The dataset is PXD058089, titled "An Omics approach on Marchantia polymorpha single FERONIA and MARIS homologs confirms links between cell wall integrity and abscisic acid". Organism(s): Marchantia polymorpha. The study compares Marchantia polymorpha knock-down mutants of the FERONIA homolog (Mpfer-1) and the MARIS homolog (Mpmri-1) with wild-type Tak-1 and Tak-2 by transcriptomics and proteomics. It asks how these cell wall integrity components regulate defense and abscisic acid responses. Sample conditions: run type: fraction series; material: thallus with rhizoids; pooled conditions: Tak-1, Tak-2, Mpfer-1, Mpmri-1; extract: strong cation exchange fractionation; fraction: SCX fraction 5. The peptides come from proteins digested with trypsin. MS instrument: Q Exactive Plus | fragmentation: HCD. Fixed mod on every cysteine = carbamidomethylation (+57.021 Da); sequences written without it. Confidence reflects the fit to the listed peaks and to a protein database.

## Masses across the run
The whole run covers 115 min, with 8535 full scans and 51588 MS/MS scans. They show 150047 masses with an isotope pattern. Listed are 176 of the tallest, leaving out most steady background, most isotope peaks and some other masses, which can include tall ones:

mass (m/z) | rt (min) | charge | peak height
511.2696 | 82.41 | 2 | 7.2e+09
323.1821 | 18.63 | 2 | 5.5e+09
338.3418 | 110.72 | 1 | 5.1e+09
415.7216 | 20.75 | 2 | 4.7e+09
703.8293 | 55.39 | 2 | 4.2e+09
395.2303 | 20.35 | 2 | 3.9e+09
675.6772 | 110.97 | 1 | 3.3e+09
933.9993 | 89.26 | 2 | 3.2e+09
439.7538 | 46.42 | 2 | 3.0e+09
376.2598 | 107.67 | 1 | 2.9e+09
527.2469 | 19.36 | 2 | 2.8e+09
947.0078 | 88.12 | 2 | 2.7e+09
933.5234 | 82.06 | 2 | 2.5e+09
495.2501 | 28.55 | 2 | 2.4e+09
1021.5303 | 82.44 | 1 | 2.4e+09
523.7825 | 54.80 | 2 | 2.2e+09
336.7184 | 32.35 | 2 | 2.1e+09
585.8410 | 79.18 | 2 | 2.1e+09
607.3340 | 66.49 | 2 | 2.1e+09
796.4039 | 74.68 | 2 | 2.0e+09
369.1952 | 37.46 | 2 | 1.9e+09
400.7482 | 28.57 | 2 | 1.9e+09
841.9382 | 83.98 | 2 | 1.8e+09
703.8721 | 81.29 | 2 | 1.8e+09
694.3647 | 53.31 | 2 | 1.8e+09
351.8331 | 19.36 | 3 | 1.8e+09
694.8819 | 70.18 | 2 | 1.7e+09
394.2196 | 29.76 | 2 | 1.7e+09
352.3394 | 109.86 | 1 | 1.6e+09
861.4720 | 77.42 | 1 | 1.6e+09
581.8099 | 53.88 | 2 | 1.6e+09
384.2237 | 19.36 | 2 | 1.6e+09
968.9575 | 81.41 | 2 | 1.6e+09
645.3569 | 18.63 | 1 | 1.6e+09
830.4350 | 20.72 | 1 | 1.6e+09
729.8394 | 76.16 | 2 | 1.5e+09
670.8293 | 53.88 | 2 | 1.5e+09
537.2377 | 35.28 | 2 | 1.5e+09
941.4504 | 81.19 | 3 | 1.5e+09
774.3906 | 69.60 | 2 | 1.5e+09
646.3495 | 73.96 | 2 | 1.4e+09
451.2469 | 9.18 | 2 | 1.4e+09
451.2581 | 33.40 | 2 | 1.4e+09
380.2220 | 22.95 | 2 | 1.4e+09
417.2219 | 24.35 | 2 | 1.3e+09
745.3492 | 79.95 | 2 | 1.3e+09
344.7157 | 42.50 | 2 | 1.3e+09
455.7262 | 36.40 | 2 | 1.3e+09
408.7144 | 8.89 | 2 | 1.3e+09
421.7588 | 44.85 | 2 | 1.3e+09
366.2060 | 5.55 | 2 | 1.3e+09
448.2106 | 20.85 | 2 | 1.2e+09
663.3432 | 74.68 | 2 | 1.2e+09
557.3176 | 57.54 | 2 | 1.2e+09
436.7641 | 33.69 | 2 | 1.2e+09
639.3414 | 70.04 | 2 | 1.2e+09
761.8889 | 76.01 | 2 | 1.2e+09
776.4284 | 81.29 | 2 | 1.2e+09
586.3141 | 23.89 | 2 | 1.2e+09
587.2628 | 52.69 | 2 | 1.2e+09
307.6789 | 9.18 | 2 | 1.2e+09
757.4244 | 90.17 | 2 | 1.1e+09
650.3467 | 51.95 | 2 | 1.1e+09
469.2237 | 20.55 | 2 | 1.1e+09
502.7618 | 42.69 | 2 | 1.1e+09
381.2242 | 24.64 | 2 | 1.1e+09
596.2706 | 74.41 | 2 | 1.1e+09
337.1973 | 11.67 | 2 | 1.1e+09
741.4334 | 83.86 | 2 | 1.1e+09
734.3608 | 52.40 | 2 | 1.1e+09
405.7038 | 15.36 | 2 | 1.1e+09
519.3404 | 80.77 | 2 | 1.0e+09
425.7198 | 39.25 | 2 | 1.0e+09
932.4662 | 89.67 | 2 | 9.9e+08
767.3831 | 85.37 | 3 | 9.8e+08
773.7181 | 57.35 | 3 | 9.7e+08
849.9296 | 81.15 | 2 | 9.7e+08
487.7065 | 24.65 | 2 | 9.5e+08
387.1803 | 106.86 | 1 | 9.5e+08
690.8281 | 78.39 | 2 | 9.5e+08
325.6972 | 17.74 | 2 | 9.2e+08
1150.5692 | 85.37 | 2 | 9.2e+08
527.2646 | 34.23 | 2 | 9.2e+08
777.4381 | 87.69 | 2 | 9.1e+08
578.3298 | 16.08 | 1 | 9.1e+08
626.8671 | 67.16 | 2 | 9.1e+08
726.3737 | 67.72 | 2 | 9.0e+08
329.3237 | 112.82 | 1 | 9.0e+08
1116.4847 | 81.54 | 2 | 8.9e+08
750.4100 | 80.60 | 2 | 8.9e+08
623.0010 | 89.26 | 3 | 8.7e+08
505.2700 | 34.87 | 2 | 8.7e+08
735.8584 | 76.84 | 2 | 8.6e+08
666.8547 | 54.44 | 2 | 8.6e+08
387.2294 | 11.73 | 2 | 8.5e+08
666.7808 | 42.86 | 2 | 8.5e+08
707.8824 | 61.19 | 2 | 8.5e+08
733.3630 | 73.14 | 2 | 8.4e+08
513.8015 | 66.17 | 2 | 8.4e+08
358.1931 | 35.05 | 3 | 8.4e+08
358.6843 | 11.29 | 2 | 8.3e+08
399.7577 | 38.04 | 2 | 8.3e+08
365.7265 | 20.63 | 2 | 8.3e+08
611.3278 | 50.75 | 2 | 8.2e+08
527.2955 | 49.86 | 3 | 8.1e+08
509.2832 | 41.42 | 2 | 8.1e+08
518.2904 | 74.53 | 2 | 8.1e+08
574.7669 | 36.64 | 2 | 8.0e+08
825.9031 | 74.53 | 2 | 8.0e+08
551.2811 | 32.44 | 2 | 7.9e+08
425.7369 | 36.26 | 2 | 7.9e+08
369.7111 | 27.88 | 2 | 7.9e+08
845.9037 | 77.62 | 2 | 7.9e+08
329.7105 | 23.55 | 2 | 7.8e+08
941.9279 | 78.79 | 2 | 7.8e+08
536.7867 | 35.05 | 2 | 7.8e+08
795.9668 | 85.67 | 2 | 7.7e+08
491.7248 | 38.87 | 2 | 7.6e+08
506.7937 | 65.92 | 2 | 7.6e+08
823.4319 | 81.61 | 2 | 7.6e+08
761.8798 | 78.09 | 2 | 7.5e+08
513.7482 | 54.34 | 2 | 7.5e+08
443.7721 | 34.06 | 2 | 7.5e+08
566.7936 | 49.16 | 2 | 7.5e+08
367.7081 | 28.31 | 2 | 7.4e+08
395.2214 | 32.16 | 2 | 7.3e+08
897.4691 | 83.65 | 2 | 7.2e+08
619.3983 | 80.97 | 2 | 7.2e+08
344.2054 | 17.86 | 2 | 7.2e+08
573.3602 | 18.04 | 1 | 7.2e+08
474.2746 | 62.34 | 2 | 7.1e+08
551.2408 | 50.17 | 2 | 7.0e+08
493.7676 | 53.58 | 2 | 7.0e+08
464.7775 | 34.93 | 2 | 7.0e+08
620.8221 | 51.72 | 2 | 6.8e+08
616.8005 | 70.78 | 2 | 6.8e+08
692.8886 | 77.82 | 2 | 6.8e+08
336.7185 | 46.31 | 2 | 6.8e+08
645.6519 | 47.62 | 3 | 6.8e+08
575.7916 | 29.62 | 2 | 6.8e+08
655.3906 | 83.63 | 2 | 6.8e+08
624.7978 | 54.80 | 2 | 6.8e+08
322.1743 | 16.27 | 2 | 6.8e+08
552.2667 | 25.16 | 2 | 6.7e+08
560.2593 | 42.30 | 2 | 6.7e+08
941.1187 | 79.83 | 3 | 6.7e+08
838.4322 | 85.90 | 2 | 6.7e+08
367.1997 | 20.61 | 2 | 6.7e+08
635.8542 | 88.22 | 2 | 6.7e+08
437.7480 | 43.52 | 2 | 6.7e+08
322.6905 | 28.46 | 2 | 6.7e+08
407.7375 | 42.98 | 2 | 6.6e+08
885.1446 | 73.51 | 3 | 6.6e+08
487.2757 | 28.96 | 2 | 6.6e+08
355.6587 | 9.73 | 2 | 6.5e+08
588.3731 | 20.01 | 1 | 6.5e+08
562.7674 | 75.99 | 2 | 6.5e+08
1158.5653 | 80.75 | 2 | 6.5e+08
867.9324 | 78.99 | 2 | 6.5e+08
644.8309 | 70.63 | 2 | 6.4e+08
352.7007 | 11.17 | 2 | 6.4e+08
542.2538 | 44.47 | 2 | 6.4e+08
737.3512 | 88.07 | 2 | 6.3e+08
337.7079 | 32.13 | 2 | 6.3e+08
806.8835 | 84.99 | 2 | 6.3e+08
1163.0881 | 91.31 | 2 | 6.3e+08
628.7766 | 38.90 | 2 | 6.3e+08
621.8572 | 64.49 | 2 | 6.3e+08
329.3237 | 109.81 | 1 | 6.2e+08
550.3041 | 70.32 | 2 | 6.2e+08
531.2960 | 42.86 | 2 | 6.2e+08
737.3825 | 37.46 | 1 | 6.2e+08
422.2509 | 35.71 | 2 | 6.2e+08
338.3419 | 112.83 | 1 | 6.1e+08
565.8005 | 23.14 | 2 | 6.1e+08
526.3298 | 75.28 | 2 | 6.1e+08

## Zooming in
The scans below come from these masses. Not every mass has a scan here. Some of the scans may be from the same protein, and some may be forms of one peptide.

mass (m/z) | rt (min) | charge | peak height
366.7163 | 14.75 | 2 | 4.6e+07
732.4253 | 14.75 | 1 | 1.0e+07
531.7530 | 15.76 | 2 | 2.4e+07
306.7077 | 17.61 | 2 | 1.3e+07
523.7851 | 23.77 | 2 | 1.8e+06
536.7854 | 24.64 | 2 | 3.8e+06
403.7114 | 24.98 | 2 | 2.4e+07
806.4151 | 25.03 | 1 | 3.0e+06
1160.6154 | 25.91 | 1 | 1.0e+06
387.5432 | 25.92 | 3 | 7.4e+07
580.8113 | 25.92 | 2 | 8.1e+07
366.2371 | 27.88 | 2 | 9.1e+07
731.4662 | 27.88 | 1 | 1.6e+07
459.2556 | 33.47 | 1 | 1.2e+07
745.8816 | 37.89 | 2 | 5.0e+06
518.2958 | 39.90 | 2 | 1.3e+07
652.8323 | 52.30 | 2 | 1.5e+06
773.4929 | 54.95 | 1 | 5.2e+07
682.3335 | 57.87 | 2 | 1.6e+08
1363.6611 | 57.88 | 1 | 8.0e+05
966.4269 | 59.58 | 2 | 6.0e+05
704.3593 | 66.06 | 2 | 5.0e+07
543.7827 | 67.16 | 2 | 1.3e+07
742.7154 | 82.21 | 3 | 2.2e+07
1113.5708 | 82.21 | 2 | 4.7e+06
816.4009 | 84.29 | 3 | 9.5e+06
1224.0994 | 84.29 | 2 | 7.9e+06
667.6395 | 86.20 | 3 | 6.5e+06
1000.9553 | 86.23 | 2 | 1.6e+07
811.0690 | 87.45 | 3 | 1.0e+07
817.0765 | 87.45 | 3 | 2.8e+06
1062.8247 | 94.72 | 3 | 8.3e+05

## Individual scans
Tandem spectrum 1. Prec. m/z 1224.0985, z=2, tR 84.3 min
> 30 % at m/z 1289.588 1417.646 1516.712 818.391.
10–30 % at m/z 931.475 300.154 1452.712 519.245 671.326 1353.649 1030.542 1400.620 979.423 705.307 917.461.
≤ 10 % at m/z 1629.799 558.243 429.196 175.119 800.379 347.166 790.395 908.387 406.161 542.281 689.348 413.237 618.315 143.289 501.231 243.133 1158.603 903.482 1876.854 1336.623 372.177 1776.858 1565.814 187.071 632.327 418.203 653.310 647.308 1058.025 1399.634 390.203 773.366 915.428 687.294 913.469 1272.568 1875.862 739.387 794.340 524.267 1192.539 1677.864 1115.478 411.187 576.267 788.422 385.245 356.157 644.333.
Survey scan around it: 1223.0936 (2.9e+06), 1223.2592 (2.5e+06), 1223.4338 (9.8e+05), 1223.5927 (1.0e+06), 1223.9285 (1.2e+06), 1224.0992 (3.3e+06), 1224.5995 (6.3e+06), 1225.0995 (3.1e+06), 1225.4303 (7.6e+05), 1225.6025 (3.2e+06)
Proposed peptide: LGEIEEFIVQPNVANM[+15.9949]QTAGDR (confident, 99%)
From: Clathrin heavy chain (AXG93_2402s1260, A0A176VTJ1)
Fragment annotation:
| m/z | ion |
|---|---|
| 175.119 | y1 |
| 187.071 | GE internal |
| 243.133 | EI internal |
| 300.154 | b3 |
| 347.166 | y3 |
| 372.177 | EIE internal |
| 385.245 | a4 |
| 390.203 | EFI internal |
| 406.161 | EEF internal |
| 413.237 | b4 |
| 418.203 | y4 |
| 429.196 | GEIE internal |
| 519.245 | y5 |
| 524.267 | b5-H2O |
| 542.281 | b5 |
| 647.308 | y6 |
| 653.310 | b6-H2O |
| 671.326 | b6 |
| 790.395 | a7 |
| 794.340 | y7 |
| 800.379 | b7-H2O |
| 818.391 | b7 |
| 903.482 | a8 |
| 908.387 | y8 |
| 913.469 | b8-H2O |
| 915.428 | y9-CH4SO |
| 931.475 | b8 |
| 979.423 | y9 |
| 1030.542 | b9 |
| 1158.603 | b10 |
| 1192.539 | y11 |
| 1272.568 | y12-NH3 |
| 1289.588 | y12 |
| 1353.649 | y13-CH4SO |
| 1399.634 | y13-H2O |
| 1400.620 | y13-NH3 |
| 1417.646 | y13 |
| 1452.712 | y14-CH4SO |
| 1516.712 | y14 |
| 1629.799 | y15 |
| 1776.858 | y16 |

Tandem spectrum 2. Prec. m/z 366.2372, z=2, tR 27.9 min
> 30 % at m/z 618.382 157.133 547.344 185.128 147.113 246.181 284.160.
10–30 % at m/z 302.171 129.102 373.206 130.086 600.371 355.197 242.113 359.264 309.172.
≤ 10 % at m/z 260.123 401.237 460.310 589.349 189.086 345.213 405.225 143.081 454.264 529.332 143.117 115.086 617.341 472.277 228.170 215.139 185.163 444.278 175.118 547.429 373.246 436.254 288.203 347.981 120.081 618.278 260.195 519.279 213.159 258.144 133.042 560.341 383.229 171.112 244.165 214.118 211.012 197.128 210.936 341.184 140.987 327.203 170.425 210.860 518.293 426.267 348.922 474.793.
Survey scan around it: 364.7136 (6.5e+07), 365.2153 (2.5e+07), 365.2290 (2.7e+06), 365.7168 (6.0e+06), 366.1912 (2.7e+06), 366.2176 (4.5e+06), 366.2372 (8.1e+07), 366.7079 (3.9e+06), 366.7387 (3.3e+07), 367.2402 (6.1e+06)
Proposed peptide: LASTLVK (confident, 99%)
From: Clathrin heavy chain (AXG93_2402s1260, A0A176VTJ1)
Fragment annotation:
| m/z | ion |
|---|---|
| 129.102 | y1-H2O |
| 130.086 | y1-NH3 |
| 147.113 | y1 |
| 157.133 | a2 |
| 185.128 | b2 |
| 185.163 | LV-CO internal |
| 189.086 | ST internal |
| 197.128 | TL-H2O internal |
| 213.159 | LV internal |
| 215.139 | TL internal |
| 228.170 | y2-H2O |
| 242.113 | AST-H2O internal |
| 244.165 | a3 |
| 246.181 | y2 |
| 260.123 | AST internal |
| 284.160 | STL-H2O internal |
| 302.171 | STL internal |
| 345.213 | a4 |
| 355.197 | b4-H2O |
| 359.264 | y3 |
| 373.206 | b4 |
| 401.237 | STLV internal |
| 460.310 | y4 |
| 529.332 | y5-H2O |
| 547.344 | y5 |
| 600.371 | y6-H2O |
| 618.382 | y6 |

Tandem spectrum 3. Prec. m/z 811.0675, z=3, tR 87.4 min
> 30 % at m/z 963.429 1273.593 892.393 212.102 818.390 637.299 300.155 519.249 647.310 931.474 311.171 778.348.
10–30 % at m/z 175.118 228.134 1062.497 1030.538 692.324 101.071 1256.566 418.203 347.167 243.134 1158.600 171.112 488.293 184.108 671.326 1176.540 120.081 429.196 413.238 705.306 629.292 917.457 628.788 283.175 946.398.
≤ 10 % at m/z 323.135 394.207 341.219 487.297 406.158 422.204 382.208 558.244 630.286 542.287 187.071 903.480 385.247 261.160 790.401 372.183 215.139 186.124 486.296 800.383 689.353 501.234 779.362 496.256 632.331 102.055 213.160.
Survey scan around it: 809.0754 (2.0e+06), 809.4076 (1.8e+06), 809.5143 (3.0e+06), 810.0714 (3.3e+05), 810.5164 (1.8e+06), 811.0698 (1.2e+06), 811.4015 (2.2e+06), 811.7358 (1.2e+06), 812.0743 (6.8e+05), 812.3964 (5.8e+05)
Relative to scan 1, the neutral mass is about 16.00 Da lighter. Recurring here: that scan's b8, b9, b10, y1, y3, y4, y5 and y6. Shifted by that mass: scan 1's y7 to 778.348, y8 to 892.393, y9 to 963.429, y11 to 1176.540, y12 to 1273.593.
Proposed peptide: LGEIEEFIVQPNVANMQTAGDR (confident, 99%)
From: Clathrin heavy chain (AXG93_2402s1260, A0A176VTJ1)
Fragment annotation:
| m/z | ion |
|---|---|
| 101.071 | immonium Q |
| 102.055 | immonium E |
| 120.081 | immonium F |
| 171.112 | b2 |
| 175.118 | y1 |
| 184.108 | PN-CO internal |
| 187.071 | GE internal |
| 212.102 | PN internal |
| 213.160 | IV internal |
| 215.139 | EI-CO internal |
| 228.134 | VQ internal |
| 243.134 | EI internal |
| 261.160 | FI internal |
| 300.155 | b3 |
| 311.171 | PNV internal |
| 341.219 | IVQ internal |
| 347.167 | y3 |
| 382.208 | PNVA internal |
| 385.247 | a4 |
| 406.158 | EEF internal |
| 413.238 | b4 |
| 418.203 | y4 |
| 429.196 | GEIE internal |
| 519.249 | y5 |
| 628.788 | y12-NH3²⁺ |
| 629.292 | y6-H2O |
| 630.286 | y6-NH3 |
| 637.299 | y12²⁺ |
| 647.310 | y6 |
| 671.326 | b6 |
| 692.324 | y13-H2O²⁺ |
| 778.348 | y7 |
| 790.401 | a7 |
| 800.383 | b7-H2O |
| 818.390 | b7 |
| 892.393 | y8 |
| 903.480 | a8 |
| 931.474 | b8 |
| 946.398 | y9-NH3 |
| 963.429 | y9 |
| 1030.538 | b9 |
| 1062.497 | y10 |
| 1158.600 | b10 |
| 1176.540 | y11 |
| 1256.566 | y12-NH3 |
| 1273.593 | y12 |

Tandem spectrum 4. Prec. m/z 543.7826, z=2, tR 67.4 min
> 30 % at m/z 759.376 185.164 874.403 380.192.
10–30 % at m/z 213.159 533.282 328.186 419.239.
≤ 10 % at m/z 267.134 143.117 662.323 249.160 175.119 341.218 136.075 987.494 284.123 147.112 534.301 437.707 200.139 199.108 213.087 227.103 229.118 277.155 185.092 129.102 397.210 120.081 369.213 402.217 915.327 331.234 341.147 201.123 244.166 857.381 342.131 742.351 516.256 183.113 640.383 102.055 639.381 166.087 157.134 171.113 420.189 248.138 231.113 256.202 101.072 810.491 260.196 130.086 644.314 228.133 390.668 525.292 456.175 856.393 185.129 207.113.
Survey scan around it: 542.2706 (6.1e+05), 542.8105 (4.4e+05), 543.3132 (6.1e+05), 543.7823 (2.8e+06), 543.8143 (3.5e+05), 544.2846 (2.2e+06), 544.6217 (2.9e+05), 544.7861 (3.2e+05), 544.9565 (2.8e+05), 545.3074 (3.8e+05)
Proposed peptide: VLDPENPFR (confident, 99%)
From: Clathrin heavy chain (AXG93_2402s1260, A0A176VTJ1)
Fragment annotation:
| m/z | ion |
|---|---|
| 102.055 | immonium E |
| 120.081 | immonium F |
| 175.119 | y1 |
| 185.092 | DP-CO internal |
| 185.164 | a2 |
| 199.108 | PE-CO internal |
| 201.123 | LD-CO internal |
| 213.087 | DP internal |
| 213.159 | b2 |
| 227.103 | PE internal |
| 229.118 | LD internal |
| 328.186 | b3 |
| 341.147 | PEN internal |
| 342.131 | DPE internal |
| 380.192 | y6²⁺ |
| 402.217 | y3-NH3 |
| 419.239 | y3 |
| 437.707 | y7²⁺ |
| 456.175 | DPEN internal |
| 516.256 | y4-NH3 |
| 533.282 | y4 |
| 644.314 | y5-H2O |
| 662.323 | y5 |
| 742.351 | y6-NH3 |
| 759.376 | y6 |
| 856.393 | y7-H2O |
| 857.381 | y7-NH3 |
| 874.403 | y7 |
| 987.494 | y8 |

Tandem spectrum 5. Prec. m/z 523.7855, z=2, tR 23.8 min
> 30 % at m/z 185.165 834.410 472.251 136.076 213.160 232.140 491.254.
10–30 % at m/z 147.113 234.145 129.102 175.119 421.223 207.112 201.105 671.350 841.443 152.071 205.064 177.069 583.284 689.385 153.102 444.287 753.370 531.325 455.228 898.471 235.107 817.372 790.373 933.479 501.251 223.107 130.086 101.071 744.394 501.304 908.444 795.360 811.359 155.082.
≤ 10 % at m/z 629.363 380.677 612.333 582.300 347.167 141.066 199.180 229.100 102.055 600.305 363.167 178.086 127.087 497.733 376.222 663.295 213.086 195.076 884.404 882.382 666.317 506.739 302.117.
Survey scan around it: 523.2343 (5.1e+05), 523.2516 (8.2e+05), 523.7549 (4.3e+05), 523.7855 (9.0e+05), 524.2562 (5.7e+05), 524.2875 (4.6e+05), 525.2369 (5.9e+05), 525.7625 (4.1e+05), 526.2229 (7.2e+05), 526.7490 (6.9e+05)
Proposed peptide: IVYAQPNNK (confident, 99%)
From: Exostosin GT47 domain-containing protein (Mp_7g09200, A0AAF6BXP2)
Fragment annotation:
| m/z | ion |
|---|---|
| 101.071 | immonium Q |
| 129.102 | y1-H2O |
| 130.086 | y1-NH3 |
| 136.076 | immonium Y |
| 147.113 | y1 |
| 185.165 | a2 |
| 207.112 | YA-CO internal |
| 213.160 | b2 |
| 235.107 | YA internal |
| 363.167 | YAQ internal |
| 376.222 | b3 |
| 455.228 | y4-NH3 |
| 472.251 | y4 |
| 583.284 | y5-NH3 |
| 600.305 | y5 |
| 671.350 | y6 |
| 834.410 | y7 |
| 933.479 | y8 |

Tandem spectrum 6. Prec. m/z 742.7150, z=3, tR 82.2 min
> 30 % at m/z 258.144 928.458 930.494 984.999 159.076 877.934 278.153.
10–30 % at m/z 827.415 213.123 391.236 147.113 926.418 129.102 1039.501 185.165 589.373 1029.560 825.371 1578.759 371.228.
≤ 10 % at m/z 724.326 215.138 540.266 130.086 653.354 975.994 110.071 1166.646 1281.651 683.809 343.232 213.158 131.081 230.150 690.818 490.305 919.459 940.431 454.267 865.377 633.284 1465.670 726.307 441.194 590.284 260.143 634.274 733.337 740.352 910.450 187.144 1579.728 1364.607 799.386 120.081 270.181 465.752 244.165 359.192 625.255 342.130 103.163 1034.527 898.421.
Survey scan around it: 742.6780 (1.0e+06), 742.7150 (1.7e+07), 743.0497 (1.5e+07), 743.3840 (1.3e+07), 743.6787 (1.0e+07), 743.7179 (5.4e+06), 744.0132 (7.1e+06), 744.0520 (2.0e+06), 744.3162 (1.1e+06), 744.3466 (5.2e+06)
Proposed peptide: TGVLTTGDSLDHVPEDVVIMK (confident, 99%)
From: Nucleoside phosphorylase domain-containing protein (MARPO_0026s0093, A0A2R6XAS6)
Fragment annotation:
| m/z | ion |
|---|---|
| 110.071 | immonium H |
| 129.102 | y1-H2O |
| 130.086 | y1-NH3 |
| 131.081 | a2 |
| 147.113 | y1 |
| 159.076 | b2 |
| 185.165 | VL-CO internal |
| 187.144 | LT-CO internal |
| 213.158 | VL internal |
| 215.138 | LT internal |
| 230.150 | a3 |
| 258.144 | b3 |
| 260.143 | y2-H2O |
| 270.181 | GVL internal |
| 278.153 | y2 |
| 342.130 | PED internal |
| 343.232 | a4 |
| 371.228 | b4 |
| 391.236 | y3 |
| 441.194 | VPED internal |
| 454.267 | b5-H2O |
| 465.752 | y8²⁺ |
| 490.305 | y4 |
| 540.266 | PEDVV internal |
| 589.373 | y5 |
| 590.284 | b12-H2O²⁺ |
| 653.354 | PEDVVI internal |
| 827.415 | y15²⁺ |
| 877.934 | y16²⁺ |
| 919.459 | y17-H2O²⁺ |
| 928.458 | y17²⁺ |
| 930.494 | y8 |
| 975.994 | y18-H2O²⁺ |
| 984.999 | y18²⁺ |
| 1029.560 | y9 |
| 1034.527 | y19²⁺ |
| 1281.651 | y11 |

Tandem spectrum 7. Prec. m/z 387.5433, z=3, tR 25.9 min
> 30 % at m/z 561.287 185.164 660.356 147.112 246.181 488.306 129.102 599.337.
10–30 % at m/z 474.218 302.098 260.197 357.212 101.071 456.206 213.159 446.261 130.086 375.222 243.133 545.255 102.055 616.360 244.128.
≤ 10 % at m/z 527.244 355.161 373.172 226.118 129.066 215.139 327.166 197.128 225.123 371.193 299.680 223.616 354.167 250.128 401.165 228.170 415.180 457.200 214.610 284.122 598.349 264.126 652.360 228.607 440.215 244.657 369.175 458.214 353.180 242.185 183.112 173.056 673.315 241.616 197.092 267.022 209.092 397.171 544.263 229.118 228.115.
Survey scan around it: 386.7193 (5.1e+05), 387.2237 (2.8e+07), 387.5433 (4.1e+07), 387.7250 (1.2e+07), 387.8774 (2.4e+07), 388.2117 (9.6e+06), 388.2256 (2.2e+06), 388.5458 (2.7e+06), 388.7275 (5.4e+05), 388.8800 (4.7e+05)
Proposed peptide: DKETAQLEVK (confident, 99%)
From: Clathrin heavy chain (AXG93_2402s1260, A0A176VTJ1)
Fragment annotation:
| m/z | ion |
|---|---|
| 101.071 | immonium Q |
| 102.055 | immonium E |
| 129.102 | y1-H2O |
| 130.086 | y1-NH3 |
| 147.112 | y1 |
| 215.139 | LE-CO internal |
| 225.123 | LE-H2O internal |
| 226.118 | b2-H2O |
| 228.170 | y2-H2O |
| 228.607 | b4-H2O²⁺ |
| 229.118 | EV internal |
| 243.133 | LE internal |
| 244.128 | b2 |
| 244.657 | y4²⁺ |
| 246.181 | y2 |
| 264.126 | b5-H2O²⁺ |
| 299.680 | y5-H2O²⁺ |
| 353.180 | QLE-H2O internal |
| 355.161 | b3-H2O |
| 357.212 | y3-H2O |
| 371.193 | QLE internal |
| 373.172 | b3 |
| 375.222 | y3 |
| 456.206 | b4-H2O |
| 474.218 | b4 |
| 488.306 | y4 |
| 527.244 | b5-H2O |
| 545.255 | b5 |
| 598.349 | y5-H2O |
| 599.337 | y5-NH3 |
| 616.360 | y5 |
| 673.315 | b6 |

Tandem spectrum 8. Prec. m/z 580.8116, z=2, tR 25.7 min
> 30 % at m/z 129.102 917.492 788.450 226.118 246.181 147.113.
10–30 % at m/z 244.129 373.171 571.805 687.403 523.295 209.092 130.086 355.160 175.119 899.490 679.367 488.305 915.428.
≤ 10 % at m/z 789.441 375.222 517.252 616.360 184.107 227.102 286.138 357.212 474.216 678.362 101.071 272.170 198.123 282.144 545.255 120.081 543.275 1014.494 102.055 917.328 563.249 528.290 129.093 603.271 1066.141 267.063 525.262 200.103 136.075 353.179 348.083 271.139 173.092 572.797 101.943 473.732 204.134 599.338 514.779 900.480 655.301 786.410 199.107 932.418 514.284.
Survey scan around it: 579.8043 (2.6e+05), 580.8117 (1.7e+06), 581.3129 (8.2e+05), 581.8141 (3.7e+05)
The same neutral mass as scan 7, in a different charge state and at about the same time. The peaks in common include that scan's b3, b4, b5, y1, y2, y3, y4 and y5.
Proposed peptide: DKETAQLEVK (confident, 99%)
From: Clathrin heavy chain (AXG93_2402s1260, A0A176VTJ1)
Fragment annotation:
| m/z | ion |
|---|---|
| 101.071 | immonium Q |
| 102.055 | immonium E |
| 129.102 | y1-H2O |
| 130.086 | y1-NH3 |
| 147.113 | y1 |
| 173.092 | TA internal |
| 200.103 | AQ internal |
| 226.118 | b2-H2O |
| 227.102 | b2-NH3 |
| 244.129 | b2 |
| 246.181 | y2 |
| 355.160 | b3-H2O |
| 357.212 | y3-H2O |
| 373.171 | b3 |
| 375.222 | y3 |
| 474.216 | b4 |
| 488.305 | y4 |
| 514.284 | y9-H2O²⁺ |
| 514.779 | y9-NH3²⁺ |
| 523.295 | y9²⁺ |
| 545.255 | b5 |
| 571.805 | parent-H2O²⁺ |
| 599.338 | y5-NH3 |
| 616.360 | y5 |
| 655.301 | b6-H2O |
| 687.403 | y6 |
| 788.450 | y7 |
| 899.490 | y8-H2O |
| 915.428 | b8 |
| 917.492 | y8 |
| 1014.494 | b9 |

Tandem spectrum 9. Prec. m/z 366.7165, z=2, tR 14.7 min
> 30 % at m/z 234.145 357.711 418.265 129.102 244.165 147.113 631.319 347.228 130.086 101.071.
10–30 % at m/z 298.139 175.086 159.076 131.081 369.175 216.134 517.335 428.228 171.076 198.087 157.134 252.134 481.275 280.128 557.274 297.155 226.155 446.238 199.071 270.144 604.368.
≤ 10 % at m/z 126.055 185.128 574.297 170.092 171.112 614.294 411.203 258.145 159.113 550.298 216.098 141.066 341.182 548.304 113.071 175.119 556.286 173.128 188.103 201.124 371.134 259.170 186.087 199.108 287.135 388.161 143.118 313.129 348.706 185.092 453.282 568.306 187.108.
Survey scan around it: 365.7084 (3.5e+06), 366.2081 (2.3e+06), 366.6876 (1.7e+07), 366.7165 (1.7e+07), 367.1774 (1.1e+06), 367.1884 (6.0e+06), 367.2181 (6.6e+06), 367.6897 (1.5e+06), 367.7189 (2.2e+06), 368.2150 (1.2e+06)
Proposed peptide: QSVALSK (confident, 99%)
From: Clathrin heavy chain (AXG93_2402s1260, A0A176VTJ1)
Fragment annotation:
| m/z | ion |
|---|---|
| 101.071 | a1 |
| 129.102 | y1-H2O |
| 130.086 | y1-NH3 |
| 143.118 | VA-CO internal |
| 147.113 | y1 |
| 157.134 | AL-CO internal |
| 159.113 | SV-CO internal |
| 171.112 | VA internal |
| 185.128 | AL internal |
| 187.108 | SV internal |
| 188.103 | a2 |
| 198.087 | b2-H2O |
| 199.071 | b2-NH3 |
| 201.124 | y4-NH3²⁺ |
| 216.098 | b2 |
| 216.134 | y2-H2O |
| 234.145 | y2 |
| 258.145 | SVA internal |
| 259.170 | y5²⁺ |
| 297.155 | b3-H2O |
| 298.139 | b3-NH3 |
| 347.228 | y3 |
| 357.711 | parent-H2O²⁺ |
| 369.175 | b4-NH3 |
| 418.265 | y4 |
| 481.275 | b5-H2O |
| 517.335 | y5 |
| 568.306 | b6-H2O |
| 604.368 | y6 |

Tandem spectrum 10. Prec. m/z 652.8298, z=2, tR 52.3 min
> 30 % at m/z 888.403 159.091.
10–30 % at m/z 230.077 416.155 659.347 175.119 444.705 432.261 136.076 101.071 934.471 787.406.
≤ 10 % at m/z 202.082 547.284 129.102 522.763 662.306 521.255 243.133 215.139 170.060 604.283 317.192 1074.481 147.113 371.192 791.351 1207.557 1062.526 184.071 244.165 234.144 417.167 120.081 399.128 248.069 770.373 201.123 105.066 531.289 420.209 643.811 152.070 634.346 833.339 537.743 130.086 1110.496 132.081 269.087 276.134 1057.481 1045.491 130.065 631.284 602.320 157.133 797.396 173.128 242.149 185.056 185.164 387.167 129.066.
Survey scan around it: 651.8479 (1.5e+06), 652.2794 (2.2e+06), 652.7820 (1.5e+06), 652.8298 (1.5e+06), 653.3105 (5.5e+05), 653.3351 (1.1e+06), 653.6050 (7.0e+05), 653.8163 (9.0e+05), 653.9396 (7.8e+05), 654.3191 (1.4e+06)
Proposed peptide: LQ[+0.9840]QFQGAVDAAR (fairly confident, 90%)
From: Clathrin heavy chain (AXG93_2402s1260, A0A176VTJ1)
Fragment annotation:
| m/z | ion |
|---|---|
| 101.071 | immonium Q |
| 120.081 | immonium F |
| 175.119 | y1 |
| 215.139 | a2 |
| 243.133 | b2 |
| 317.192 | y3 |
| 371.192 | b3 |
| 522.763 | y10-H2O²⁺ |
| 531.289 | y5 |
| 602.320 | y6 |
| 659.347 | y7 |
| 770.373 | y8-NH3 |
| 787.406 | y8 |
| 934.471 | y9 |
| 1045.491 | y10-NH3 |
| 1062.526 | y10 |

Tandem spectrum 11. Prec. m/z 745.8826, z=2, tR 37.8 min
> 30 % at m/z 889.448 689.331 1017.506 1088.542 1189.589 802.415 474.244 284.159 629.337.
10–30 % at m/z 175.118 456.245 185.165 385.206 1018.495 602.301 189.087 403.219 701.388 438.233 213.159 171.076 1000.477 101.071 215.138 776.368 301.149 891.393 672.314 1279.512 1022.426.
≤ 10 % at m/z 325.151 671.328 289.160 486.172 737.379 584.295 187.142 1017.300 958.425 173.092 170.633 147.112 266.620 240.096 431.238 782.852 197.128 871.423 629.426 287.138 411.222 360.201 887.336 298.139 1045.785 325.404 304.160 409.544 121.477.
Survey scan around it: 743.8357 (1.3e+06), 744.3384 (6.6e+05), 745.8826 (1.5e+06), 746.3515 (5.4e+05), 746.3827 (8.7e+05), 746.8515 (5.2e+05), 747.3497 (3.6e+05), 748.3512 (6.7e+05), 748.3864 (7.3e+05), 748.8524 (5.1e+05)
Proposed peptide: unassigned

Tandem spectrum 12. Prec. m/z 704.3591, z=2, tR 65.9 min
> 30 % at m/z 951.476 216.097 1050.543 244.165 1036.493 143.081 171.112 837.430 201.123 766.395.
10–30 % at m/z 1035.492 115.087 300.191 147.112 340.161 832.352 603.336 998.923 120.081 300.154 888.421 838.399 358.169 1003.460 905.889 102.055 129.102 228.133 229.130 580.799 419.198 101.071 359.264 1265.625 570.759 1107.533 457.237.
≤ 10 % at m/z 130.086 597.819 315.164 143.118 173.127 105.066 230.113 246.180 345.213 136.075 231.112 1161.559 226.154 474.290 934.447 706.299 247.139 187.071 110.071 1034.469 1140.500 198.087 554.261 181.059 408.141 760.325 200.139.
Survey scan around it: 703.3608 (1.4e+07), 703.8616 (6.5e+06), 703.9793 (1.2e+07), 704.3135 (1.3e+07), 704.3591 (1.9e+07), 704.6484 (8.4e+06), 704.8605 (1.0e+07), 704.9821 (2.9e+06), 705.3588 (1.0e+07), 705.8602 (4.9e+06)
Proposed peptide: AASQVNAYEDLVK (confident, 99%)
From: Clathrin heavy chain (AXG93_2402s1260, A0A176VTJ1)
Fragment annotation:
| m/z | ion |
|---|---|
| 101.071 | immonium Q |
| 102.055 | immonium E |
| 115.087 | a2 |
| 129.102 | y1-H2O |
| 130.086 | y1-NH3 |
| 136.075 | immonium Y |
| 143.081 | b2 |
| 147.112 | y1 |
| 198.087 | SQ-H2O internal |
| 200.139 | QV-CO internal |
| 216.097 | SQ internal |
| 228.133 | QV internal |
| 230.113 | b3 |
| 246.180 | y2 |
| 315.164 | SQV internal |
| 340.161 | b4-H2O |
| 358.169 | b4 |
| 359.264 | y3 |
| 408.141 | YED internal |
| 457.237 | b5 |
| 474.290 | y4 |
| 580.799 | y10-H2O²⁺ |
| 603.336 | y5 |
| 766.395 | y6 |
| 837.430 | y7 |
| 934.447 | y8-NH3 |
| 951.476 | y8 |
| 1050.543 | y9 |
| 1265.625 | y11 |

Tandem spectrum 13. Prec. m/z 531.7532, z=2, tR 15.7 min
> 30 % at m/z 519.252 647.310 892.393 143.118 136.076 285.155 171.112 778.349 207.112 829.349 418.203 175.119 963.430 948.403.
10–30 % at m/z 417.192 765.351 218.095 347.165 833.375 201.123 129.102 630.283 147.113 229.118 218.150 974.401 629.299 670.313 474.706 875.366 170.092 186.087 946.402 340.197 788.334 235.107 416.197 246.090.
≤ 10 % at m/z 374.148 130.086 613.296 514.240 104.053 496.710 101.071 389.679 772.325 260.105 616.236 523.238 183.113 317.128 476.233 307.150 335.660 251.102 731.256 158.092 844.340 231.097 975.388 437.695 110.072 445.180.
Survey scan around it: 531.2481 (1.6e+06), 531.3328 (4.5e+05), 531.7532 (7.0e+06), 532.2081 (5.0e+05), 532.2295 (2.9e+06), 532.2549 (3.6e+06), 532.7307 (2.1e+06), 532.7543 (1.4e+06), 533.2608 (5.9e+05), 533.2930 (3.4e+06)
Against scan 3, this peptide measures about 1368.69 Da lighter. The peaks in common include that scan's y1, y3, y4, y5, y6, y7, y8 and y9.
Proposed peptide: VANMQTAGDR (confident, 99%)
From: Clathrin heavy chain (AXG93_2402s1260, A0A176VTJ1)
Fragment annotation:
| m/z | ion |
|---|---|
| 101.071 | immonium Q |
| 104.053 | immonium M |
| 143.118 | a2 |
| 158.092 | y1-NH3 |
| 171.112 | b2 |
| 175.119 | y1 |
| 186.087 | AN internal |
| 218.095 | NM-CO internal |
| 246.090 | NM internal |
| 260.105 | MQ internal |
| 285.155 | b3 |
| 317.128 | ANM internal |
| 347.165 | y3 |
| 374.148 | NMQ internal |
| 389.679 | y7²⁺ |
| 416.197 | b4 |
| 418.203 | y4 |
| 437.695 | y8-H2O²⁺ |
| 519.252 | y5 |
| 523.238 | parent-NH3²⁺ |
| 629.299 | y6-H2O |
| 630.283 | y6-NH3 |
| 647.310 | y6 |
| 778.349 | y7 |
| 875.366 | y8-NH3 |
| 892.393 | y8 |
| 946.402 | y9-NH3 |
| 963.430 | y9 |

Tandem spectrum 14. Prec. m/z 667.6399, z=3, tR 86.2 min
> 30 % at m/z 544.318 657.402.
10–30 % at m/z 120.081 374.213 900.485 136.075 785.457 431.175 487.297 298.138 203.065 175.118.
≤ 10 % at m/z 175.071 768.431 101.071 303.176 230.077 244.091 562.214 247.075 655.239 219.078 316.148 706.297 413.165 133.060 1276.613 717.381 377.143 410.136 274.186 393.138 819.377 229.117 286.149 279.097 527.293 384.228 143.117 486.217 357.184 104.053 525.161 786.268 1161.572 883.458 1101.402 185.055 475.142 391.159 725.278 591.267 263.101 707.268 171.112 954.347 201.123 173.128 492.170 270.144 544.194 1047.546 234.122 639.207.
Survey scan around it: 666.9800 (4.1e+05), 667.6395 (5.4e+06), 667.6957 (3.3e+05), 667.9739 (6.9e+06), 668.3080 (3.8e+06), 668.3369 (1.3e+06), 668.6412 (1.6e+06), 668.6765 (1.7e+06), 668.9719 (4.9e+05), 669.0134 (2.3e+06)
Proposed peptide: DSIDMYDNFDQIGLAQR (confident, 99%)
From: Clathrin heavy chain (AXG93_2402s1260, A0A176VTJ1)
Fragment annotation:
| m/z | ion |
|---|---|
| 101.071 | immonium Q |
| 104.053 | immonium M |
| 120.081 | immonium F |
| 136.075 | immonium Y |
| 143.117 | IG-CO internal |
| 171.112 | IG internal |
| 173.128 | SI-CO internal |
| 175.071 | a2 |
| 175.118 | y1 |
| 185.055 | b2-H2O |
| 201.123 | SI internal |
| 203.065 | b2 |
| 219.078 | DM-CO internal |
| 229.117 | ID internal |
| 230.077 | DN internal |
| 244.091 | DQ internal |
| 247.075 | DM internal |
| 263.101 | FD internal |
| 279.097 | YD internal |
| 286.149 | y2-NH3 |
| 298.138 | b3-H2O |
| 303.176 | y2 |
| 316.148 | b3 |
| 357.184 | y3-NH3 |
| 374.213 | y3 |
| 377.143 | DNF internal |
| 391.159 | FDQ internal |
| 393.138 | YDN internal |
| 410.136 | DMY internal |
| 413.165 | b4-H2O |
| 431.175 | b4 |
| 487.297 | y4 |
| 492.170 | DNFD internal |
| 525.161 | DMYD internal |
| 527.293 | y5-NH3 |
| 544.318 | y5 |
| 562.214 | b5 |
| 657.402 | y6 |
| 707.268 | b6-H2O |
| 725.278 | b6 |
| 768.431 | y7-NH3 |
| 785.457 | y7 |
| 883.458 | y8-NH3 |
| 900.485 | y8 |
| 954.347 | b8 |
| 1047.546 | y9 |
| 1276.613 | y11 |

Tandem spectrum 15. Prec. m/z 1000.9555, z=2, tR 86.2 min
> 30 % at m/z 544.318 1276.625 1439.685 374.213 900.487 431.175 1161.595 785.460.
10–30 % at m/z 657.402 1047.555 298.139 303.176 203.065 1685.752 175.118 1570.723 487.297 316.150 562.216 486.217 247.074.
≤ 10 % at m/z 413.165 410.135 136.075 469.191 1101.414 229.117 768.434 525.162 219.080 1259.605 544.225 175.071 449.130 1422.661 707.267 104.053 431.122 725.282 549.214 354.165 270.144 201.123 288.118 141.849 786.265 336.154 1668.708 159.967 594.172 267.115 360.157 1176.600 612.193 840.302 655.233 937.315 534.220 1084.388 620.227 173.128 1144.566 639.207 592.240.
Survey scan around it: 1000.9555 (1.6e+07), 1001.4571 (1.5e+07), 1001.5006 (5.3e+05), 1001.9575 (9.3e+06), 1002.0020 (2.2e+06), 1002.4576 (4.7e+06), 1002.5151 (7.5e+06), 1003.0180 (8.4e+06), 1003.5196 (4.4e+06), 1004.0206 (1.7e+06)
Same neutral mass as scan 14, in a different charge state and at about the same time. Shared peaks include that scan's y3, y4, y5, y6, y7, y8, y9 and y11.
Proposed peptide: DSIDMYDNFDQIGLAQR (confident, 99%)
From: Clathrin heavy chain (AXG93_2402s1260, A0A176VTJ1)
Fragment annotation:
| m/z | ion |
|---|---|
| 104.053 | immonium M |
| 136.075 | immonium Y |
| 173.128 | SI-CO internal |
| 175.071 | a2 |
| 175.118 | y1 |
| 201.123 | SI internal |
| 203.065 | b2 |
| 219.080 | DM-CO internal |
| 229.117 | ID internal |
| 247.074 | DM internal |
| 298.139 | b3-H2O |
| 303.176 | y2 |
| 316.150 | b3 |
| 360.157 | IDM internal |
| 374.213 | y3 |
| 410.135 | DMY internal |
| 413.165 | b4-H2O |
| 431.175 | b4 |
| 487.297 | y4 |
| 525.162 | DMYD internal |
| 534.220 | a5 |
| 544.318 | y5 |
| 562.216 | b5 |
| 657.402 | y6 |
| 707.267 | b6-H2O |
| 725.282 | b6 |
| 768.434 | y7-NH3 |
| 785.460 | y7 |
| 840.302 | b7 |
| 900.487 | y8 |
| 937.315 | b8-NH3 |
| 1047.555 | y9 |
| 1084.388 | b9-NH3 |
| 1101.414 | b9 |
| 1144.566 | y10-NH3 |
| 1161.595 | y10 |
| 1259.605 | y11-NH3 |
| 1276.625 | y11 |
| 1422.661 | y12-NH3 |
| 1439.685 | y12 |
| 1570.723 | y13 |
| 1685.752 | y14 |

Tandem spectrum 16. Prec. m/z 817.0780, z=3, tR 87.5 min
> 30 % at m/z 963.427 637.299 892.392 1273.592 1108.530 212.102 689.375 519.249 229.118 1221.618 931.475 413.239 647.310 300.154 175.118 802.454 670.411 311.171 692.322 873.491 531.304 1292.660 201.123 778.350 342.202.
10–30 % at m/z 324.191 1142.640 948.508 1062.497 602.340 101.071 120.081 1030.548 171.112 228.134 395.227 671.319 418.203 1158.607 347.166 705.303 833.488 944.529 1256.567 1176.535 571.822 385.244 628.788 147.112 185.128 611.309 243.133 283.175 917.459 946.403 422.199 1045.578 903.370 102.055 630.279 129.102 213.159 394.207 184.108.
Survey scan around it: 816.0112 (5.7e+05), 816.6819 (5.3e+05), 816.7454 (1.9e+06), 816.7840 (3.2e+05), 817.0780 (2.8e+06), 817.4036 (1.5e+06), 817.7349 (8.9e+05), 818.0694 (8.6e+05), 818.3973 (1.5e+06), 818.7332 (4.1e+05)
Proposed peptide: LGEIEEFIVQP[+15.9949]NVANMQTAGDR via the M+2 peak (fairly confident, 90%)
From: Clathrin heavy chain (AXG93_2402s1260, A0A176VTJ1)
Fragment annotation:
| m/z | ion |
|---|---|
| 101.071 | immonium Q |
| 102.055 | immonium E |
| 120.081 | immonium F |
| 171.112 | b2 |
| 175.118 | y1 |
| 300.154 | b3 |
| 347.166 | y3 |
| 385.244 | a4 |
| 395.227 | b4-H2O |
| 413.239 | b4 |
| 418.203 | y4 |
| 519.249 | y5 |
| 630.279 | y6-NH3 |
| 647.310 | y6 |
| 671.319 | b6 |
| 778.350 | y7 |
| 892.392 | y8 |
| 931.475 | b8 |
| 946.403 | y9-NH3 |
| 963.427 | y9 |
| 1030.548 | b9 |
| 1062.497 | y10 |
| 1158.607 | b10 |
| 1176.535 | y11 |

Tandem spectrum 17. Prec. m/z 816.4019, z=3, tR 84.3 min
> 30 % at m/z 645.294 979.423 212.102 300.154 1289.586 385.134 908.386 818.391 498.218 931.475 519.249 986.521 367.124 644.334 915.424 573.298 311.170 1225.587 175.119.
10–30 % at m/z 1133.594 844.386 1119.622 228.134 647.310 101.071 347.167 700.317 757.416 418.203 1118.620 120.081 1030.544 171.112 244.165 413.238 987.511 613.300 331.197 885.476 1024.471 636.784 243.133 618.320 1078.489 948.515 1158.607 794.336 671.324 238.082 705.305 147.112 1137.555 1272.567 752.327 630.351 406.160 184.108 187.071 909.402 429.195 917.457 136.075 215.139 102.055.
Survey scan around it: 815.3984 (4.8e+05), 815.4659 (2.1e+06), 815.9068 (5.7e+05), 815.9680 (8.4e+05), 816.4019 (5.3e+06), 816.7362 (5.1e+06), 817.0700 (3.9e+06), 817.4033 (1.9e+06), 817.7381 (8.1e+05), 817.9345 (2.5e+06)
The same neutral mass as scan 1, at another charge and at about the same time. Shared peaks include that scan's y3, y4, y5, y6, y7, y8, y9 and y12.
Proposed peptide: LGEIEEFIVQPNVANM[+15.9949]QTAGDR (confident, 99%)
From: Clathrin heavy chain (AXG93_2402s1260, A0A176VTJ1)
Fragment annotation:
| m/z | ion |
|---|---|
| 101.071 | immonium Q |
| 102.055 | immonium E |
| 120.081 | immonium F |
| 171.112 | b2 |
| 175.119 | y1 |
| 184.108 | PN-CO internal |
| 187.071 | GE internal |
| 212.102 | PN internal |
| 215.139 | EI-CO internal |
| 228.134 | VQ internal |
| 243.133 | EI internal |
| 300.154 | b3 |
| 311.170 | PNV internal |
| 347.167 | y3 |
| 406.160 | EEF internal |
| 413.238 | b4 |
| 418.203 | y4 |
| 429.195 | GEIE internal |
| 519.249 | y5 |
| 613.300 | y12-CH4SO²⁺ |
| 636.784 | y12-NH3²⁺ |
| 645.294 | y12²⁺ |
| 647.310 | y6 |
| 671.324 | b6 |
| 700.317 | y13-H2O²⁺ |
| 794.336 | y7 |
| 818.391 | b7 |
| 844.386 | y8-CH4SO |
| 908.386 | y8 |
| 915.424 | y9-CH4SO |
| 931.475 | b8 |
| 979.423 | y9 |
| 1030.544 | b9 |
| 1078.489 | y10 |
| 1158.607 | b10 |
| 1225.587 | y12-CH4SO |
| 1272.567 | y12-NH3 |
| 1289.586 | y12 |

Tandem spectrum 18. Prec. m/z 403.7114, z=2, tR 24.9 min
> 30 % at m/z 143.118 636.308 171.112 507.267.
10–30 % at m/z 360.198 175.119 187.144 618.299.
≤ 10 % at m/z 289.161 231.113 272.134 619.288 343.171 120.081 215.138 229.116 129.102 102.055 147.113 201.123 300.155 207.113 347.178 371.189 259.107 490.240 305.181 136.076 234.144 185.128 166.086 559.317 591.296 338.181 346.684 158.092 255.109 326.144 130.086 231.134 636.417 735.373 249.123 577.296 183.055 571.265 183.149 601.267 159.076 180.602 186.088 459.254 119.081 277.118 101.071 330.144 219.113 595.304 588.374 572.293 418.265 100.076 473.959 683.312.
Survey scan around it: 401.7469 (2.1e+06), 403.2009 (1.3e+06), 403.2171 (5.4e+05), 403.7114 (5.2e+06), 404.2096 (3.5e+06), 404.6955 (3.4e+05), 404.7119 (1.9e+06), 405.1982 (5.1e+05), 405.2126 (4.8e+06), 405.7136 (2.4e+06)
Proposed peptide: AVEFANR (confident, 99%)
From: Clathrin heavy chain (AXG93_2402s1260, A0A176VTJ1)
Fragment annotation:
| m/z | ion |
|---|---|
| 102.055 | immonium E |
| 120.081 | immonium F |
| 143.118 | a2 |
| 158.092 | y1-NH3 |
| 171.112 | b2 |
| 175.119 | y1 |
| 186.088 | AN internal |
| 201.123 | VE-CO internal |
| 219.113 | FA internal |
| 229.116 | VE internal |
| 249.123 | EF-CO internal |
| 259.107 | EF-H2O internal |
| 272.134 | y2-NH3 |
| 277.118 | EF internal |
| 289.161 | y2 |
| 300.155 | b3 |
| 343.171 | y3-NH3 |
| 360.198 | y3 |
| 490.240 | y4-NH3 |
| 507.267 | y4 |
| 618.299 | y5-H2O |
| 619.288 | y5-NH3 |
| 636.308 | y5 |
| 735.373 | y6 |

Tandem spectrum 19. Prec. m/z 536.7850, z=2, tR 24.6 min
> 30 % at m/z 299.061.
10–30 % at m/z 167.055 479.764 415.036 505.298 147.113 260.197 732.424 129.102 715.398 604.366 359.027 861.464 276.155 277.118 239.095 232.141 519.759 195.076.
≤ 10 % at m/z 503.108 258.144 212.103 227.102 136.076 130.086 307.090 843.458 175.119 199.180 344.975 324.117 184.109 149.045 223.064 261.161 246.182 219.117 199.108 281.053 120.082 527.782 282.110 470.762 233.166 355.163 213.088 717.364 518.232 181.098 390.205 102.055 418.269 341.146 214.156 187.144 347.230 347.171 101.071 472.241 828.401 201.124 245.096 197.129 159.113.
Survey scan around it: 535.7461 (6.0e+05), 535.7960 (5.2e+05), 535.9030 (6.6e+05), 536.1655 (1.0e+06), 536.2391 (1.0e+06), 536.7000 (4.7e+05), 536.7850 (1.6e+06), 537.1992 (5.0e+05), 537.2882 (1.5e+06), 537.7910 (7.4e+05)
Proposed peptide: NPEQVSATVK (confident, 99%)
From: Clathrin heavy chain (AXG93_2402s1260, A0A176VTJ1)
Fragment annotation:
| m/z | ion |
|---|---|
| 101.071 | immonium Q |
| 102.055 | immonium E |
| 129.102 | y1-H2O |
| 130.086 | y1-NH3 |
| 147.113 | y1 |
| 184.109 | a2 |
| 195.076 | b2-NH3 |
| 212.103 | b2 |
| 246.182 | y2 |
| 258.144 | VSA internal |
| 324.117 | b3-NH3 |
| 341.146 | b3 |
| 347.230 | y3 |
| 355.163 | PEQ internal |
| 418.269 | y4 |
| 470.762 | y9-H2O²⁺ |
| 479.764 | y9²⁺ |
| 505.298 | y5 |
| 527.782 | parent-H2O²⁺ |
| 604.366 | y6 |
| 715.398 | y7-NH3 |
| 732.424 | y7 |
| 843.458 | y8-H2O |
| 861.464 | y8 |

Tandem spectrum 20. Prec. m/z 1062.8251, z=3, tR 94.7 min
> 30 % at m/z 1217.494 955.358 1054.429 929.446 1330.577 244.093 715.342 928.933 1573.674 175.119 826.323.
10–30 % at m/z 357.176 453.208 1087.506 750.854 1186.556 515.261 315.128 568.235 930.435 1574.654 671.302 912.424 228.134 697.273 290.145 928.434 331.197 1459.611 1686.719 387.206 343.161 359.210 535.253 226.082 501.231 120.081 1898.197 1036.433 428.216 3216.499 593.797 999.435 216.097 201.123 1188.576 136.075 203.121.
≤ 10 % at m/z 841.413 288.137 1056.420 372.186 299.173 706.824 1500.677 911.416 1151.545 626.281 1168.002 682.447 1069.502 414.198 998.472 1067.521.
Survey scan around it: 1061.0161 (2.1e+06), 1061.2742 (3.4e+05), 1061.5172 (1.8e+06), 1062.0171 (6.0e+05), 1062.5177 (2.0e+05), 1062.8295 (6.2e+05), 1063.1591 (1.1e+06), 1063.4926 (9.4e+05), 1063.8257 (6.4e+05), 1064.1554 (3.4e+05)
Proposed peptide: MVGVQSNNVSAVNEALNELYVEEEDYDR (confident, 99%)
From: Clathrin heavy chain (AXG93_2402s1260, A0A176VTJ1)
Fragment annotation:
| m/z | ion |
|---|---|
| 136.075 | immonium Y |
| 175.119 | y1 |
| 203.121 | a2 |
| 216.097 | QS internal |
| 226.082 | NE-H2O internal |
| 228.134 | VQ internal |
| 244.093 | NE internal |
| 288.137 | b3 |
| 290.145 | y2 |
| 299.173 | ALN internal |
| 315.128 | NEA internal |
| 343.161 | VNE internal |
| 357.176 | LNE internal |
| 359.210 | a4 |
| 372.186 | GVQS internal |
| 387.206 | b4 |
| 414.198 | AVNE internal |
| 453.208 | y3 |
| 515.261 | b5 |
| 568.235 | y4 |
| 697.273 | y5 |
| 826.323 | y6 |
| 912.424 | b9-NH3 |
| 929.446 | b9 |
| 955.358 | y7 |
| 998.472 | b10-H2O |
| 1036.433 | y8-H2O |
| 1054.429 | y8 |
| 1069.502 | b11-H2O |
| 1087.506 | b11 |
| 1217.494 | y9 |
| 1330.577 | y10 |
| 1459.611 | y11 |
| 1573.674 | y12 |
| 1686.719 | y13 |

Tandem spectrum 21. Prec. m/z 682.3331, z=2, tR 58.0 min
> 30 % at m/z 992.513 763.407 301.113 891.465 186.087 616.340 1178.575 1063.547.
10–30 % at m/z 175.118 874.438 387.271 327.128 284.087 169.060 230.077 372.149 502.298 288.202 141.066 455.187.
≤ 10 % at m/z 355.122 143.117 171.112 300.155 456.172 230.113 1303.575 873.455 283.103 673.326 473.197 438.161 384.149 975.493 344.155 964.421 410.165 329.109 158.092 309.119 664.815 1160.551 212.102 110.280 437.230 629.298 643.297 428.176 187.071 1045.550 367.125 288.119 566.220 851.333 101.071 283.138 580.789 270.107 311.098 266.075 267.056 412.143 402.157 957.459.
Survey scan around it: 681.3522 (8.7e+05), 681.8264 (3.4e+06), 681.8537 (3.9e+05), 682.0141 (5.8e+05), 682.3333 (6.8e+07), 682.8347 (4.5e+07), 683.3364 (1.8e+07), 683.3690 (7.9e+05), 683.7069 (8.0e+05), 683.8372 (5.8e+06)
Proposed peptide: ANDATQFNDVIR (confident, 99%)
From: Clathrin heavy chain (AXG93_2402s1260, A0A176VTJ1)
Fragment annotation:
| m/z | ion |
|---|---|
| 101.071 | immonium Q |
| 158.092 | a2 |
| 169.060 | b2-NH3 |
| 175.118 | y1 |
| 186.087 | b2 |
| 187.071 | DA internal |
| 212.102 | TQ-H2O internal |
| 230.077 | ND internal |
| 230.113 | TQ internal |
| 270.107 | DAT-H2O internal |
| 283.103 | b3-H2O |
| 284.087 | b3-NH3 |
| 288.119 | DAT internal |
| 288.202 | y2 |
| 301.113 | b3 |
| 344.155 | a4 |
| 355.122 | b4-NH3 |
| 372.149 | b4 |
| 387.271 | y3 |
| 402.157 | NDAT internal |
| 437.230 | y7-H2O²⁺ |
| 455.187 | b5-H2O |
| 456.172 | b5-NH3 |
| 473.197 | b5 |
| 502.298 | y4 |
| 580.789 | y10-H2O²⁺ |
| 616.340 | y5 |
| 673.326 | parent-H2O²⁺ |
| 763.407 | y6 |
| 873.455 | y7-H2O |
| 874.438 | y7-NH3 |
| 891.465 | y7 |
| 975.493 | y8-NH3 |
| 992.513 | y8 |
| 1063.547 | y9 |
| 1178.575 | y10 |

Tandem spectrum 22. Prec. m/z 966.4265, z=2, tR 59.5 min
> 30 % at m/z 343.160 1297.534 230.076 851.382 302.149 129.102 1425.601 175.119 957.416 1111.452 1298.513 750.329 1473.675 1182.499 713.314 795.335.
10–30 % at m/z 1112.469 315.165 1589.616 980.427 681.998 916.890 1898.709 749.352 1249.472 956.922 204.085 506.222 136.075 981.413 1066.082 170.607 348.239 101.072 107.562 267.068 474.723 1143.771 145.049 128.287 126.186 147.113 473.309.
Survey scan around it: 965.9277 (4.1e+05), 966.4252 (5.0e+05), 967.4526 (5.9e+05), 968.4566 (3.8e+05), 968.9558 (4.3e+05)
Proposed peptide: DNLYKDAMETTSQSGDR via the M+1 peak (confident, 99%)
From: Clathrin heavy chain (AXG93_2402s1260, A0A176VTJ1)
Fragment annotation:
| m/z | ion |
|---|---|
| 101.072 | immonium Q |
| 136.075 | immonium Y |
| 175.119 | y1 |
| 230.076 | b2 |
| 315.165 | a3 |
| 343.160 | b3 |
| 506.222 | b4 |
| 713.314 | y13²⁺ |
| 749.352 | b6 |
| 750.329 | y7 |
| 851.382 | y8 |
| 956.922 | parent-H2O²⁺ |
| 957.416 | parent-NH3²⁺ |
| 980.427 | y9 |
| 1111.452 | y10 |
| 1182.499 | y11 |
| 1297.534 | y12 |
| 1425.601 | y13 |

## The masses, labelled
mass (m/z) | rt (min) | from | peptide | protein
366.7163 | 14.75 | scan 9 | QSVALSK | Clathrin heavy chain (A0A176VTJ1)
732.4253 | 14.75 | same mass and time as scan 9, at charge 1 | QSVALSK | Clathrin heavy chain (A0A176VTJ1)
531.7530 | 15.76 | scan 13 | VANMQTAGDR | Clathrin heavy chain (A0A176VTJ1)
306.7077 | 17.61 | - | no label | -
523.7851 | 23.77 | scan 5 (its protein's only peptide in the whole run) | IVYAQPNNK | Exostosin GT47 domain-containing protein (A0AAF6BXP2) (rests on one peptide)
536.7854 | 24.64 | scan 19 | NPEQVSATVK | Clathrin heavy chain (A0A176VTJ1)
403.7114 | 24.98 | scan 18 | AVEFANR | Clathrin heavy chain (A0A176VTJ1)
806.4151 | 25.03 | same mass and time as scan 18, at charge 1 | AVEFANR | Clathrin heavy chain (A0A176VTJ1)
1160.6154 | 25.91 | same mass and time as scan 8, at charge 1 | DKETAQLEVK | Clathrin heavy chain (A0A176VTJ1)
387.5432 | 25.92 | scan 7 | DKETAQLEVK | Clathrin heavy chain (A0A176VTJ1)
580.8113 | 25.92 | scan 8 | DKETAQLEVK | Clathrin heavy chain (A0A176VTJ1)
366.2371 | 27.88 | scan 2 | LASTLVK | Clathrin heavy chain (A0A176VTJ1)
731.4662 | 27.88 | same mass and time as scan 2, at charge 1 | LASTLVK | Clathrin heavy chain (A0A176VTJ1)
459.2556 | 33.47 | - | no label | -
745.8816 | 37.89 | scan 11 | no label | -
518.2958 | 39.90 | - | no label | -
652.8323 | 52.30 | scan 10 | LQ[+0.9840]QFQGAVDAAR | Clathrin heavy chain (A0A176VTJ1)
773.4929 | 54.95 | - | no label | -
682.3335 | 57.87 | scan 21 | ANDATQFNDVIR | Clathrin heavy chain (A0A176VTJ1)
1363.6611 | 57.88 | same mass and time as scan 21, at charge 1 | ANDATQFNDVIR | Clathrin heavy chain (A0A176VTJ1)
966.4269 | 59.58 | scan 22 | DNLYKDAMETTSQSGDR via the M+1 peak | Clathrin heavy chain (A0A176VTJ1)
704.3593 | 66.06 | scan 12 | AASQVNAYEDLVK | Clathrin heavy chain (A0A176VTJ1)
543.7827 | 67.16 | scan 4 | VLDPENPFR | Clathrin heavy chain (A0A176VTJ1)
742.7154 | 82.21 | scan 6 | TGVLTTGDSLDHVPEDVVIMK | Nucleoside phosphorylase domain-containing protein (A0A2R6XAS6)
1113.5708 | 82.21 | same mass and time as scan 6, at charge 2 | TGVLTTGDSLDHVPEDVVIMK | Nucleoside phosphorylase domain-containing protein (A0A2R6XAS6)
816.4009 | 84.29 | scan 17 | LGEIEEFIVQPNVANM[+15.9949]QTAGDR | Clathrin heavy chain (A0A176VTJ1)
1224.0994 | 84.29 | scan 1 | LGEIEEFIVQPNVANM[+15.9949]QTAGDR | Clathrin heavy chain (A0A176VTJ1)
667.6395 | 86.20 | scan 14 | DSIDMYDNFDQIGLAQR | Clathrin heavy chain (A0A176VTJ1)
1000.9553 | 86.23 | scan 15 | DSIDMYDNFDQIGLAQR | Clathrin heavy chain (A0A176VTJ1)
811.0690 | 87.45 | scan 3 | LGEIEEFIVQPNVANMQTAGDR | Clathrin heavy chain (A0A176VTJ1)
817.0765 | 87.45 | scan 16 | LGEIEEFIVQP[+15.9949]NVANMQTAGDR via the M+2 peak | Clathrin heavy chain (A0A176VTJ1)
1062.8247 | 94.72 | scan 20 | MVGVQSNNVSAVNEALNELYVEEEDYDR | Clathrin heavy chain (A0A176VTJ1)

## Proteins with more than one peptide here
- Scans 1, 2, 3, 4, 7, 8, 9, 10, 12, 13, 14, 15, 16, 17, 18, 19, 20, 21 and 22: 14 peptides of Clathrin heavy chain (AXG93_2402s1260, A0A176VTJ1). These scans cover residues 973-981, 998-1007, 1109-1115, 1145-1169, 1197-1218, 1241-1259, 1466-1493, 1496-1512, 1537-1543, 1545-1561 and 1630-1639 of its 1702 residues.